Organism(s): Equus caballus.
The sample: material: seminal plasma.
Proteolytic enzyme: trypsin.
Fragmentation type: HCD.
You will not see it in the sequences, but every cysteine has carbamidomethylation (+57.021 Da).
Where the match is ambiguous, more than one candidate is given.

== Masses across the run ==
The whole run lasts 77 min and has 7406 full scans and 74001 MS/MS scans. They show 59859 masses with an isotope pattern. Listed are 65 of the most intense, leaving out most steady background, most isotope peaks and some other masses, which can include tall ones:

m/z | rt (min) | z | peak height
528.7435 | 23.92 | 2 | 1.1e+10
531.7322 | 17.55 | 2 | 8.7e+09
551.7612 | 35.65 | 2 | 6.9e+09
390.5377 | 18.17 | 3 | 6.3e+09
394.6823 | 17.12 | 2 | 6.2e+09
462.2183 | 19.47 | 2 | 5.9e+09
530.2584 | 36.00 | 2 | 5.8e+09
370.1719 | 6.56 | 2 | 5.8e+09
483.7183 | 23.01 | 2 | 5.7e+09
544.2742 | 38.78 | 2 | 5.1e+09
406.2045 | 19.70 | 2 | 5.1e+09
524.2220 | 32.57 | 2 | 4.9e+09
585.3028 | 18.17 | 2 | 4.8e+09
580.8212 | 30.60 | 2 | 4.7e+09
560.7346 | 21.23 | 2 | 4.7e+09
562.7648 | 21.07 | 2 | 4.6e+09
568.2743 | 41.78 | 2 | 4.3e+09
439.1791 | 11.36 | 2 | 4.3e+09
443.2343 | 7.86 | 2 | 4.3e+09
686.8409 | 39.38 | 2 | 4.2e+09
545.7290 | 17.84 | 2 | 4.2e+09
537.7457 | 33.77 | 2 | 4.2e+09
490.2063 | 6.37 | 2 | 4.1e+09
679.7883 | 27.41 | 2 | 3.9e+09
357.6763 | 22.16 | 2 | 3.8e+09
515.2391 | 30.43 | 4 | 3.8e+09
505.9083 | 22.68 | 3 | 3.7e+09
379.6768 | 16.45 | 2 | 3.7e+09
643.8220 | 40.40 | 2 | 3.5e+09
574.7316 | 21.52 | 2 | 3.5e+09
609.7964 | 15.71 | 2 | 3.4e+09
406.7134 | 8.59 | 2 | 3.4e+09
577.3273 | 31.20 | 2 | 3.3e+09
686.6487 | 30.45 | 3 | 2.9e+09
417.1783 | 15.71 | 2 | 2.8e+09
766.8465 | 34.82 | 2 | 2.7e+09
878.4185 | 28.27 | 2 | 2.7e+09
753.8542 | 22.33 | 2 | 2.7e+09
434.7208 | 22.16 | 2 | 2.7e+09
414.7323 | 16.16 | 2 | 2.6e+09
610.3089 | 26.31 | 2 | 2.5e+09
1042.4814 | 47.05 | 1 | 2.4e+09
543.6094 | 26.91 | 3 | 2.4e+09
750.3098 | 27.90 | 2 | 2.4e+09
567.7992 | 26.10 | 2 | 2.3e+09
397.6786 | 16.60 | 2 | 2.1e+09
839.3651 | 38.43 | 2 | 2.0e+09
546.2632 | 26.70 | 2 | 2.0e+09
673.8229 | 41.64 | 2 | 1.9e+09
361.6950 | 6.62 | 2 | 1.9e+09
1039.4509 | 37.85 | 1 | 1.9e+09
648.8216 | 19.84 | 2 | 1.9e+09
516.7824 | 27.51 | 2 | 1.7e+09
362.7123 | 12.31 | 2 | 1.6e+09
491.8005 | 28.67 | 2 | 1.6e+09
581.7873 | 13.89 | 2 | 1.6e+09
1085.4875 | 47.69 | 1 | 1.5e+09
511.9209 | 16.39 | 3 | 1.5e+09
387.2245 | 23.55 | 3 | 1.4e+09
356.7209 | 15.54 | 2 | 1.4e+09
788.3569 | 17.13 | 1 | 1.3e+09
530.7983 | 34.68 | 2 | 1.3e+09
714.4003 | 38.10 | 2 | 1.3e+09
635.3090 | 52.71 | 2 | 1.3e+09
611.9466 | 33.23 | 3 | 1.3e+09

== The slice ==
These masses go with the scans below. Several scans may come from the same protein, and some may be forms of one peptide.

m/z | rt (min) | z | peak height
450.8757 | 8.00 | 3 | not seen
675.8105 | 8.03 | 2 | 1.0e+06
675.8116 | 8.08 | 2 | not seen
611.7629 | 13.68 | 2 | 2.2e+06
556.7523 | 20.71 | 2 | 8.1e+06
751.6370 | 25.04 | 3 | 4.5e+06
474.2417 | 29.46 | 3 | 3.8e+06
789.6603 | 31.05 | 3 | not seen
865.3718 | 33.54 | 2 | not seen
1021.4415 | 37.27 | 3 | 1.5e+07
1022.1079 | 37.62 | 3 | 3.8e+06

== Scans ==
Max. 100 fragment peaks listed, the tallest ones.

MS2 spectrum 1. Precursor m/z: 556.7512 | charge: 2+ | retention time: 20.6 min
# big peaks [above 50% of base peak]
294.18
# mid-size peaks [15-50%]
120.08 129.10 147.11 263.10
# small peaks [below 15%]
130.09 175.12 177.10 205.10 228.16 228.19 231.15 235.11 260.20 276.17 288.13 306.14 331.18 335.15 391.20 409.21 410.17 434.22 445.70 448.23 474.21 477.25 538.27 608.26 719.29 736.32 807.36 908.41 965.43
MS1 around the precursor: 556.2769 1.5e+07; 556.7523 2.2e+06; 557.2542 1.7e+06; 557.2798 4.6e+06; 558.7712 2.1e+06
What each peak is: 175.12: y1; 335.15: y2; 448.23: y3; 608.26: y4; 736.32: y5; 807.36: y6; 908.41: y7; 965.43: y8; 205.10: b2; 306.14: b3; 719.29: y5-NH3; 445.70: y7-H2O++; 474.21: y8-H2O++; 288.13: b3-H2O; 177.10: a2; 120.08: imm. F
Possible sequences: {"FGTAQCLCR": 0.99}

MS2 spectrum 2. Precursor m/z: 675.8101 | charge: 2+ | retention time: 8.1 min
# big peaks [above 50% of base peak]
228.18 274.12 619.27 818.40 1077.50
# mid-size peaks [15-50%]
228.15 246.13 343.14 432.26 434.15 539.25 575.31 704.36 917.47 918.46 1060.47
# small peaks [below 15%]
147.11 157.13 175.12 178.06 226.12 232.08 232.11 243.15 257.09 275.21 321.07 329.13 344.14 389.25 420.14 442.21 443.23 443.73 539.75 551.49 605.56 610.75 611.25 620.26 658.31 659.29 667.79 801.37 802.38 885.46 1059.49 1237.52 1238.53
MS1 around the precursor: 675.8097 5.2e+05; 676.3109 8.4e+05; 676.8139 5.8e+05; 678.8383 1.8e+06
What each peak is: 147.11: y1; 275.21: y2; 389.25: y3; 575.31: y5; 704.36: y6; 818.40: y7; 917.47: y8; 1077.50: y9; 539.25: y9++; 1237.52: y10; 619.27: y10++; 274.12: b2; 434.15: b3; 801.37: y7-NH3; 1059.49: y9-H2O; 1060.47: y9-NH3; 610.75: y10-NH3++; 246.13: a2; 243.15: int NK; 321.07: int CC; 420.14: int CCV; 611.25: y10-NH3++ 13C
Possible sequences: {"LCCVNEGENKK": 0.99}

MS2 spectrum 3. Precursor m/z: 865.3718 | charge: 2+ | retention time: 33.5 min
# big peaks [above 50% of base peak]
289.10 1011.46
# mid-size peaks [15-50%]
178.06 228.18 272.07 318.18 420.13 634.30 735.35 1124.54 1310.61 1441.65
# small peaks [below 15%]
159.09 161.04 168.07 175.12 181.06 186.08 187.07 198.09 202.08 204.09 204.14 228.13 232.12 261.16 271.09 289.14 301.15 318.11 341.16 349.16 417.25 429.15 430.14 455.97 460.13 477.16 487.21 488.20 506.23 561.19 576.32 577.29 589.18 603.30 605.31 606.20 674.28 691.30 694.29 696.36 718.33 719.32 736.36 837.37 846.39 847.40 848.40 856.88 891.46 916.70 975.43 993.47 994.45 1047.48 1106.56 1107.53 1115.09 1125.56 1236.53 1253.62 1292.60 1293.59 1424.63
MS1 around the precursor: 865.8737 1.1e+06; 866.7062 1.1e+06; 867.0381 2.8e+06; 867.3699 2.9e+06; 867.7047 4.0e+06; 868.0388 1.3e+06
What each peak is: 204.14: y2; 318.18: y3; 417.25: y4; 577.29: y5; 634.30: y6; 735.35: y7; 1011.46: y9; 506.23: y9++; 1124.54: y10; 1310.61: y12; 1441.65: y13; 289.10: b2; 420.13: b3; 477.16: b4; 606.20: b5; 301.15: y3-NH3; 718.33: y7-NH3; 846.39: y8-H2O; 994.45: y9-NH3; 1107.53: y10-NH3; 1292.60: y12-H2O; 1293.59: y12-NH3; 1424.63: y13-NH3; 271.09: b2-H2O; 272.07: b2-NH3; 460.13: b4-NH3; 589.18: b5-NH3; 187.07: int GE; 318.11: int MGE
Possible sequences: {"CQMGEIFETGCVNGK": 0.99}

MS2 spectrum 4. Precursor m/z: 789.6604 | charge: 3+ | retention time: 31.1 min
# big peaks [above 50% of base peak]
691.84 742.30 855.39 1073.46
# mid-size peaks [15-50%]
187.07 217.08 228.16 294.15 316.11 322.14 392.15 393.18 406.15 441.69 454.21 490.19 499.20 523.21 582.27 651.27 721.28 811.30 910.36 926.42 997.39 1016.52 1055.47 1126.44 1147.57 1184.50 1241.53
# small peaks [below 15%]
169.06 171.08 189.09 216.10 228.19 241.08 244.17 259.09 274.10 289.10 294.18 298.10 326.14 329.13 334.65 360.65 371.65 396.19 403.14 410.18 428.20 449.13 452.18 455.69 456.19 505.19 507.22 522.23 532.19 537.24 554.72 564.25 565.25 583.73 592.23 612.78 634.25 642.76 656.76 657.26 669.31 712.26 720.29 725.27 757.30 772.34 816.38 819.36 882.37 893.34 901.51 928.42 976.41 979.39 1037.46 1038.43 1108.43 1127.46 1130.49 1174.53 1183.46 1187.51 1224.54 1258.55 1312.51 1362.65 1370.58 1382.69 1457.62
What each peak is: 294.18: y2; 454.21: y3; 582.27: y4; 742.30: y5; 371.65: y5++; 855.39: y6; 428.20: y6++; 926.42: y7; 1055.47: y8; 1184.50: y9; 1241.53: y10; 1370.58: y11; 1457.62: y12; 452.18: b4; 523.21: b5; 651.27: b6; 326.14: b6++; 811.30: b7; 406.15: b7++; 910.36: b8; 455.69: b8++; 997.39: b9; 499.20: b9++; 1126.44: b10; 1183.46: b11; 592.23: b11++; 1312.51: b12; 656.76: b12++; 721.28: b13++; 893.34: b16++; 565.25: y4-NH3; 725.27: y5-NH3; 1037.46: y8-H2O; 1038.43: y8-NH3; 720.29: y12-H2O++; 634.25: b6-NH3; 979.39: b9-H2O; 490.19: b9-H2O++; 1108.43: b10-H2O; 554.72: b10-H2O++; 882.37: a8; 169.06: int EG-H2O; 187.07: int EG; 189.09: int SE-CO; 217.08: int SE; 241.08: int EE-H2O; 259.09: int EE; 274.10: int SEG; 289.10: int QC; 298.10: int EGE-H2O; 316.11: int EGE; 403.14: int SEGE; 449.13: int CQC; 456.19: b8++ 13C; 657.26: b12++ 13C
Possible sequences: {"CGPHAQCVSEGEEAICQCFK": 0.99}

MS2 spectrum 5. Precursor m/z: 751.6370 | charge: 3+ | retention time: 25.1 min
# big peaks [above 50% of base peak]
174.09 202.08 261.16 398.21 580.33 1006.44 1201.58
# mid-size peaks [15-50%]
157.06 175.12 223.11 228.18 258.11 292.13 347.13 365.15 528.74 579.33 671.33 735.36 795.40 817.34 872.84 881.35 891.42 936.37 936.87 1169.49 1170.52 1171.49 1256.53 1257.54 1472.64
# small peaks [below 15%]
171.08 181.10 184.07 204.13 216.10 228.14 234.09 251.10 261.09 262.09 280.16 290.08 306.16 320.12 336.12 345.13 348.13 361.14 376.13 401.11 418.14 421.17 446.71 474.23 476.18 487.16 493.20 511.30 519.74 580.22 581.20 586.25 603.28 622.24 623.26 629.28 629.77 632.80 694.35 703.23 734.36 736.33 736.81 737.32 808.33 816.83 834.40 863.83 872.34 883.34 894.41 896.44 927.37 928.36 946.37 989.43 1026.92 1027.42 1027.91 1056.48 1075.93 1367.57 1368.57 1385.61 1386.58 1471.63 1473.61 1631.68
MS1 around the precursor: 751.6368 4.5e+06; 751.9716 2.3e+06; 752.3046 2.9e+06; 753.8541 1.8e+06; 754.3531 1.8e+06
What each peak is: 204.13: y2; 261.16: y3; 398.21: y4; 511.30: y5; 671.33: y6; 834.40: y7; 891.42: y8; 1006.44: y9; 1169.49: y10; 1256.53: y11; 1471.63: y13; 736.33: y13++; 1631.68: y14; 202.08: b2; 365.15: b3; 493.20: b4; 622.24: b5; 989.43: y9-NH3; 1367.57: y12-NH3; 872.34: y15-NH3++; 936.37: y16-NH3++; 184.07: b2-H2O; 347.13: b3-H2O; 348.13: b3-NH3; 476.18: b4-NH3; 174.09: a2; 336.12: int YDG; 376.13: int CSQ; 418.14: int QEC; 421.17: int YQE; 581.20: int YQEC; 872.84: y15-NH3++ 13C; 1257.54: y11 13C; 1368.57: y12-NH3 13C
Possible sequences: {"NSYQECSQSYDGYCLHGGK": 0.99}

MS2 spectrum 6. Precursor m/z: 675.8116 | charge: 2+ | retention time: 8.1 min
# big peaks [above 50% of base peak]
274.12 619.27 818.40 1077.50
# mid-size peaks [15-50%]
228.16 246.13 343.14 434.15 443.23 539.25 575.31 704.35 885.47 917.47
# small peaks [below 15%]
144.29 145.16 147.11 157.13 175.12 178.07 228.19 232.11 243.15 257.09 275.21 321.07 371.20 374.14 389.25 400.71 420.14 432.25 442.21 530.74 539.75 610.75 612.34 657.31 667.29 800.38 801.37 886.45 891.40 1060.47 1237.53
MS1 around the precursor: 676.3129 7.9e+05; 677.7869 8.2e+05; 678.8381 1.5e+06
Same precursor as scan 2 and at about the same time. Shared peaks include scan 2's y5, y6, y7, y8, y9, y9++, y10 and y10++.
What each peak is: 147.11: y1; 275.21: y2; 389.25: y3; 575.31: y5; 704.35: y6; 818.40: y7; 917.47: y8; 1077.50: y9; 539.25: y9++; 1237.53: y10; 619.27: y10++; 274.12: b2; 434.15: b3; 800.38: y7-H2O; 801.37: y7-NH3; 1060.47: y9-NH3; 530.74: y9-NH3++; 610.75: y10-NH3++; 246.13: a2; 667.29: prec-NH3++; 243.15: int NK; 321.07: int CC; 420.14: int CCV
Possible sequences: {"LCCVNEGENKK": 0.99}

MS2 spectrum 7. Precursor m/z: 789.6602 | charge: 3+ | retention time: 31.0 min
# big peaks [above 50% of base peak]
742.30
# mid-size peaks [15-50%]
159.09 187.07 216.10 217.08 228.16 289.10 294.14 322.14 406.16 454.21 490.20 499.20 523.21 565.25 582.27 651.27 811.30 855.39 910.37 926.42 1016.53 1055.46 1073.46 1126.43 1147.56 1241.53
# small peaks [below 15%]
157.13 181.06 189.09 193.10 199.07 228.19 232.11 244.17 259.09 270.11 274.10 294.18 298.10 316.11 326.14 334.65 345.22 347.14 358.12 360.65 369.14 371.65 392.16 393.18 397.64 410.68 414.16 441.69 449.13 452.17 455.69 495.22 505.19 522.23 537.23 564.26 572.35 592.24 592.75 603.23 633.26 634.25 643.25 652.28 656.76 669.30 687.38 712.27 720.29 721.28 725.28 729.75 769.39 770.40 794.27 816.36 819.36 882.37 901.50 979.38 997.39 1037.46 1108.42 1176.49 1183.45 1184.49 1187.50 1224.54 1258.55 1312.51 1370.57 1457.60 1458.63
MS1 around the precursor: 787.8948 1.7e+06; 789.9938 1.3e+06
The same precursor as scan 4 and at about the same time. Recurring here: scan 4's y5++, y6, y7, y8, y9, y10, y11 and y12.
What each peak is: 294.18: y2; 454.21: y3; 582.27: y4; 742.30: y5; 371.65: y5++; 855.39: y6; 926.42: y7; 1055.46: y8; 1184.49: y9; 592.75: y9++; 1241.53: y10; 1370.57: y11; 1457.60: y12; 452.17: b4; 523.21: b5; 651.27: b6; 326.14: b6++; 811.30: b7; 406.16: b7++; 910.37: b8; 455.69: b8++; 997.39: b9; 499.20: b9++; 1126.43: b10; 1183.45: b11; 592.24: b11++; 1312.51: b12; 656.76: b12++; 721.28: b13++; 564.26: y4-H2O; 565.25: y4-NH3; 725.28: y5-NH3; 1037.46: y8-H2O; 720.29: y12-H2O++; 505.19: b5-H2O; 633.26: b6-H2O; 634.25: b6-NH3; 794.27: b7-NH3; 397.64: b7-NH3++; 979.38: b9-H2O; 490.20: b9-H2O++; 1108.42: b10-H2O; 712.27: b13-H2O++; 495.22: a5; 882.37: a8; 187.07: int EG; 189.09: int SE-CO; 199.07: int SE-H2O; 217.08: int SE; 259.09: int EE; 274.10: int SEG; 289.10: int QC; 298.10: int EGE-H2O; 316.11: int EGE; 347.14: int CVS; 449.13: int CQC
Possible sequences: {"CGPHAQCVSEGEEAICQCFK": 0.99}

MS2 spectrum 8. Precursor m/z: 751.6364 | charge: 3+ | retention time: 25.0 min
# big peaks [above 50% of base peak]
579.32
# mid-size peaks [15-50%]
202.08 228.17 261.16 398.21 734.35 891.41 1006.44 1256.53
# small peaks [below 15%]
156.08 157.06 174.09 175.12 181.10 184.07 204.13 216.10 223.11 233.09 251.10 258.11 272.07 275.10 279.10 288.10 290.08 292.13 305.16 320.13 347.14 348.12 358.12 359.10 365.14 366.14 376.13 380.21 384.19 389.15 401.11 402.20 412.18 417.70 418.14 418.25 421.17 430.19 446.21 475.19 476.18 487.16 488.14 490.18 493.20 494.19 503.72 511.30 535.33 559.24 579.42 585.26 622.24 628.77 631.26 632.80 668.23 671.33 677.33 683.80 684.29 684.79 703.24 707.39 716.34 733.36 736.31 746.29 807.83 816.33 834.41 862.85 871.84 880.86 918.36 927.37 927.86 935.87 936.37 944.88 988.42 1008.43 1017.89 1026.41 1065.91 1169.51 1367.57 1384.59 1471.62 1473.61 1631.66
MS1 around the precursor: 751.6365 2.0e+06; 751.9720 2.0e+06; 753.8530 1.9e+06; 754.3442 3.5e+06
Same precursor as scan 5 and at about the same time. The peaks in common include that scan's y6, y8, y9, y10, y11, y13, y13++ and y14.
What each peak is: 204.13: y2; 261.16: y3; 398.21: y4; 511.30: y5; 671.33: y6; 417.70: y7++; 891.41: y8; 446.21: y8++; 1006.44: y9; 503.72: y9++; 1169.51: y10; 585.26: y10++; 1256.53: y11; 628.77: y11++; 1384.59: y12; 1471.62: y13; 736.31: y13++; 1631.66: y14; 816.33: y14++; 880.86: y15++; 944.88: y16++; 1026.41: y17++; 202.08: b2; 365.14: b3; 493.20: b4; 622.24: b5; 380.21: y4-H2O; 988.42: y9-H2O; 1367.57: y12-NH3; 683.80: y12-H2O++; 684.29: y12-NH3++; 807.83: y14-NH3++; 871.84: y15-H2O++; 935.87: y16-H2O++; 936.37: y16-NH3++; 1017.89: y17-NH3++; 184.07: b2-H2O; 347.14: b3-H2O; 348.12: b3-NH3; 475.19: b4-H2O; 476.18: b4-NH3; 174.09: a2; 216.10: int SQ; 223.11: int SY-CO; 233.09: int SY-H2O; 251.10: int SY; 258.11: int QE; 272.07: int EC-H2O; 279.10: int YD; 290.08: int EC; 292.13: int YQ; 358.12: int CSQ-H2O; 376.13: int CSQ; 418.14: int QEC; 421.17: int YQE; 494.19: int QSYD; 684.79: y12-NH3++ 13C
Possible sequences: {"NSYQECSQSYDGYCLHGGK": 0.99}

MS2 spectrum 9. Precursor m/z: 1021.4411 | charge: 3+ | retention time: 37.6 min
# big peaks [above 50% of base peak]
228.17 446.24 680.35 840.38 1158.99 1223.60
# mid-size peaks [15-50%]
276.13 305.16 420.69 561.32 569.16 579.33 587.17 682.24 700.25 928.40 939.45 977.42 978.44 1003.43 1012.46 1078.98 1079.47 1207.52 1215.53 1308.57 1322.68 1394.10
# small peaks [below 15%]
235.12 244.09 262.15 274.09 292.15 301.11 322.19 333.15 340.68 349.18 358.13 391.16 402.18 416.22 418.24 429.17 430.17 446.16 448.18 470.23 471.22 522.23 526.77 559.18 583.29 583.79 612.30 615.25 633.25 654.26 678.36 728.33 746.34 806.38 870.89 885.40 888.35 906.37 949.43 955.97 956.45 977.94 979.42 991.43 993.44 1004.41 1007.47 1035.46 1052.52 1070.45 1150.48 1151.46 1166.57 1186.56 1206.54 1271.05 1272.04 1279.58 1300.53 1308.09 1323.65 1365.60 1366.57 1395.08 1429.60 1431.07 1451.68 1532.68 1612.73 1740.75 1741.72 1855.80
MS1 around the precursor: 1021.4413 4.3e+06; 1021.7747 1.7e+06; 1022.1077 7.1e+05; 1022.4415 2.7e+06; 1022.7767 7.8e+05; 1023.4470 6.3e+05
What each peak is: 262.15: y2; 349.18: y3; 446.24: y4; 583.29: y5; 292.15: y5++; 680.35: y6; 340.68: y6++; 840.38: y7; 420.69: y7++; 939.45: y8; 470.23: y8++; 1052.52: y9; 526.77: y9++; 1166.57: y10; 583.79: y10++; 1223.60: y11; 612.30: y11++; 1322.68: y12; 1451.68: y13; 806.38: y14++; 1740.75: y15; 870.89: y15++; 1855.80: y16; 928.40: y16++; 977.94: y17++; 1035.46: y18++; 1078.98: y19++; 1158.99: y20++; 1215.53: y21++; 1279.58: y22++; 1308.09: y23++; 1365.60: y24++; 1394.10: y25++; 1429.60: y26++; 276.13: b3; 333.15: b4; 448.18: b5; 633.25: b7; 746.34: b8; 906.37: b9; 1207.52: b12; 1070.45: y19-NH3++; 1150.48: y20-NH3++; 1206.54: y21-H2O++; 1271.05: y22-NH3++; 430.17: b5-H2O; 615.25: b7-H2O; 728.33: b8-H2O; 888.35: b9-H2O; 1300.53: b24-NH3++; 305.16: a4; 235.12: int PH; 244.09: int AGD; 301.11: int DGQ; 391.16: int FAGD
Possible sequences: {"GFAGDGQLCSDVDECEVGNLVCPHPSSR": 0.99}

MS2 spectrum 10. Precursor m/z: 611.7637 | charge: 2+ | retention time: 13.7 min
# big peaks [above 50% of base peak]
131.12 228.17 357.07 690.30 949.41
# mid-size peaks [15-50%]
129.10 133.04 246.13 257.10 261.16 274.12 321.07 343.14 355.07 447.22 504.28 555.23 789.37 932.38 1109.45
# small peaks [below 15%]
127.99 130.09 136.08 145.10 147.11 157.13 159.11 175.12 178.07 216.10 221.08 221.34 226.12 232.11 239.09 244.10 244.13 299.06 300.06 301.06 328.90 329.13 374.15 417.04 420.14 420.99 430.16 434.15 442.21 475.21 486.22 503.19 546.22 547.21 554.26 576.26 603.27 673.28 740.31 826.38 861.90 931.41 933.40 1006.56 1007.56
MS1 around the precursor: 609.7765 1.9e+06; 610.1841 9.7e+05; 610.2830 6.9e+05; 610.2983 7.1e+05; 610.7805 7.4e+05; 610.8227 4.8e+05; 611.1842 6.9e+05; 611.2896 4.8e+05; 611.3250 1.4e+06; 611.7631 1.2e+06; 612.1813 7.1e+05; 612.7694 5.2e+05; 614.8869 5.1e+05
Against scan 2, this peptide measures about 128.09 Da lighter. Shared peaks include that scan's b2, b3 and y1. Moved by the same mass: scan 2's y3 to 261.16 (y2 here), y5 to 447.22 (y4 here), y6 to 576.26 (y5 here), y7 to 690.30 (y6 here), y8 to 789.37 (y7 here).
What each peak is: 147.11: y1; 261.16: y2; 447.22: y4; 576.26: y5; 690.30: y6; 789.37: y7; 949.41: y8; 475.21: y8++; 1109.45: y9; 555.23: y9++; 274.12: b2; 434.15: b3; 129.10: y1-H2O; 130.09: y1-NH3; 244.13: y2-NH3; 673.28: y6-NH3; 931.41: y8-H2O; 932.38: y8-NH3; 546.22: y9-H2O++; 246.13: a2; 321.07: int CC; 374.15: int CVN; 420.14: int CCV; 430.16: int NEGE; 503.19: int CVNE; 133.04: imm. C(cam)
Possible sequences: {"LCCVNEGENK": 0.99}

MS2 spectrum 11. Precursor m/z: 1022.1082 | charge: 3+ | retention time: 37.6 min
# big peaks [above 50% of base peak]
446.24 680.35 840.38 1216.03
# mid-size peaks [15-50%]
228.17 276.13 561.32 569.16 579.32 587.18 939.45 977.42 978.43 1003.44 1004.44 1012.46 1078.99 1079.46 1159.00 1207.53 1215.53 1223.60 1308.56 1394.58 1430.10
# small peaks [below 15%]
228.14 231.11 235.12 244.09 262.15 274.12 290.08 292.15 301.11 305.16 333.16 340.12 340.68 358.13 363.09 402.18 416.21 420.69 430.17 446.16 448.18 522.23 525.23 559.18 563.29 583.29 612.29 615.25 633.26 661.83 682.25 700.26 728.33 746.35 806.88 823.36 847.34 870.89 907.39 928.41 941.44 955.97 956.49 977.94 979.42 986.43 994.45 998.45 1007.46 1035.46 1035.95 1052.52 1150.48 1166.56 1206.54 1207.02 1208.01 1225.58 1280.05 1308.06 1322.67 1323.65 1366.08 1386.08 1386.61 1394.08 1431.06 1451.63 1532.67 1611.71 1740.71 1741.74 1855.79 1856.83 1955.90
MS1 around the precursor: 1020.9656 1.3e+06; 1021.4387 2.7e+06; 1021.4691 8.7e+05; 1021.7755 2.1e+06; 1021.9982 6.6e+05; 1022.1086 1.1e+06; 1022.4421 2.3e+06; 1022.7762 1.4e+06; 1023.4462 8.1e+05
What each peak is: 262.15: y2; 446.24: y4; 583.29: y5; 292.15: y5++; 680.35: y6; 340.68: y6++; 840.38: y7; 420.69: y7++; 939.45: y8; 1052.52: y9; 1166.56: y10; 1223.60: y11; 612.29: y11++; 1322.67: y12; 661.83: y12++; 1611.71: y14; 870.89: y15++; 1855.79: y16; 928.41: y16++; 977.94: y17++; 1035.46: y18++; 1078.99: y19++; 1159.00: y20++; 1215.53: y21++; 1308.06: y23++; 1394.08: y25++; 276.13: b3; 333.16: b4; 448.18: b5; 633.26: b7; 746.35: b8; 823.36: y7-NH3; 1150.48: y20-NH3++; 1206.54: y21-H2O++; 1207.02: y21-NH3++; 430.17: b5-H2O; 615.25: b7-H2O; 728.33: b8-H2O; 305.16: a4; 235.12: int PH; 244.09: int AGD; 274.12: int LC; 290.08: int EC; 301.11: int DGQ; 358.13: int GDGQ; 363.09: int CSD; 1216.03: y21++ 13C; 1308.56: y23++ 13C; 1394.58: y25++ 13C
Possible sequences: {"GFAGDGQLCSDVDECEVGNLVCPHPSSR selected as M+2": 0.99}

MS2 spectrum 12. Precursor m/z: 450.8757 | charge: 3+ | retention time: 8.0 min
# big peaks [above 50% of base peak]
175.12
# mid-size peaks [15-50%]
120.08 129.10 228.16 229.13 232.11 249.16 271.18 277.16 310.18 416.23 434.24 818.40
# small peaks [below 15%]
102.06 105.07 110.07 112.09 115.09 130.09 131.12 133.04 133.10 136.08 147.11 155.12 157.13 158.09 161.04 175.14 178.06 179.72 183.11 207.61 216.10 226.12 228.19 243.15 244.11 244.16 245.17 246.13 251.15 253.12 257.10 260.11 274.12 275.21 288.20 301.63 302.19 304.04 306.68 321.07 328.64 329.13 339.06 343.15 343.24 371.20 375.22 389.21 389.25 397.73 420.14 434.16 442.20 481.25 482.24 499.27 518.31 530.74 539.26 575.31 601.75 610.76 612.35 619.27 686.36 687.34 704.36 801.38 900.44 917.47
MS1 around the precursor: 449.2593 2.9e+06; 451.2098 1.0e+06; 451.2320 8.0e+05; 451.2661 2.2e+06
Same neutral mass as scan 2, in a different charge state and at about the same time. Recurring here: scan 2's y2, y3, y5, y6, y7, y8, y9++ and y10++.
What each peak is: 147.11: y1; 275.21: y2; 389.25: y3; 575.31: y5; 704.36: y6; 818.40: y7; 917.47: y8; 539.26: y9++; 619.27: y10++; 274.12: b2; 434.16: b3; 129.10: y1-H2O; 130.09: y1-NH3; 687.34: y6-NH3; 801.38: y7-NH3; 900.44: y8-NH3; 530.74: y9-NH3++; 610.76: y10-NH3++; 246.13: a2; 102.06: imm. E; 133.04: imm. C(cam)
Possible sequences: {"LCCVNEGENKK": 0.99}

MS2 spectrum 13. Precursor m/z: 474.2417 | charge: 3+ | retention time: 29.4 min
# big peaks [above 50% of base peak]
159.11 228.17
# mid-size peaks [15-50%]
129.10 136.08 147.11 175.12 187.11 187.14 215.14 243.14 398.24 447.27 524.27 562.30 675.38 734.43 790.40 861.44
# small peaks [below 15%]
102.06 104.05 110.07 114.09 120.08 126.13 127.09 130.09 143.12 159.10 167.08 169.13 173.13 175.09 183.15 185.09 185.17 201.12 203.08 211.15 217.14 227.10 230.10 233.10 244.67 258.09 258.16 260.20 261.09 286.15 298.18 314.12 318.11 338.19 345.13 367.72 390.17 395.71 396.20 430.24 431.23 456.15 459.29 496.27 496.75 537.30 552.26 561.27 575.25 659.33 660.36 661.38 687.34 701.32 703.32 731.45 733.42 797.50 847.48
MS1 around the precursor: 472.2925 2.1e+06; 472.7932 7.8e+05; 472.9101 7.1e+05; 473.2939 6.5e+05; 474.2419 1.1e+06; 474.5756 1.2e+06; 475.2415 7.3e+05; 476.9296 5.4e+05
What each peak is: 175.12: y1; 447.27: y4; 562.30: y5; 675.38: y6; 338.19: y6++; 790.40: y7; 395.71: y7++; 861.44: y8; 431.23: y8++; 496.75: y9++; 561.27: y10++; 187.11: b2; 430.24: y4-NH3; 552.26: y10-H2O++; 159.11: a2; 318.11: int MAD; 102.06: imm. E; 104.05: imm. M
Possible sequences: {"SVIEMADLDGSKR": 0.99}

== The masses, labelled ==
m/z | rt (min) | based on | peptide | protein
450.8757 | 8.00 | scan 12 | LCCVNEGENKK | DEFB128
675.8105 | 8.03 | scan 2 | LCCVNEGENKK | DEFB128
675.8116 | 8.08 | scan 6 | LCCVNEGENKK | DEFB128
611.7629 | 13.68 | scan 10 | LCCVNEGENK | DEFB128
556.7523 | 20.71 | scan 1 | FGTAQCLCR | EGF
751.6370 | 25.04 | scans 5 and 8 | NSYQECSQSYDGYCLHGGK | EGF
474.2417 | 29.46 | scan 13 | SVIEMADLDGSKR | EGF
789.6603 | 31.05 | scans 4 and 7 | CGPHAQCVSEGEEAICQCFK | EGF
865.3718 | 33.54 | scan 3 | CQMGEIFETGCVNGK | DEFB128
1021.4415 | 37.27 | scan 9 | GFAGDGQLCSDVDECEVGNLVCPHPSSR | EGF
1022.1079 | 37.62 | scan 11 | GFAGDGQLCSDVDECEVGNLVCPHPSSR selected as M+2 | EGF

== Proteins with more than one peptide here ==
- Scans 1, 4, 5, 7, 8, 9, 11 and 13: 5 peptides of Pro-epidermal growth factor (EGF, F7B762). These scans cover residues 664-676, 760-768, 840-887 and 970-988 of its 1209 residues.
- Scans 2, 3, 6, 10 and 12: 3 peptides of Beta-defensin (DEFB128, F7BFI4). These scans cover residues 36-61 of its 94 residues.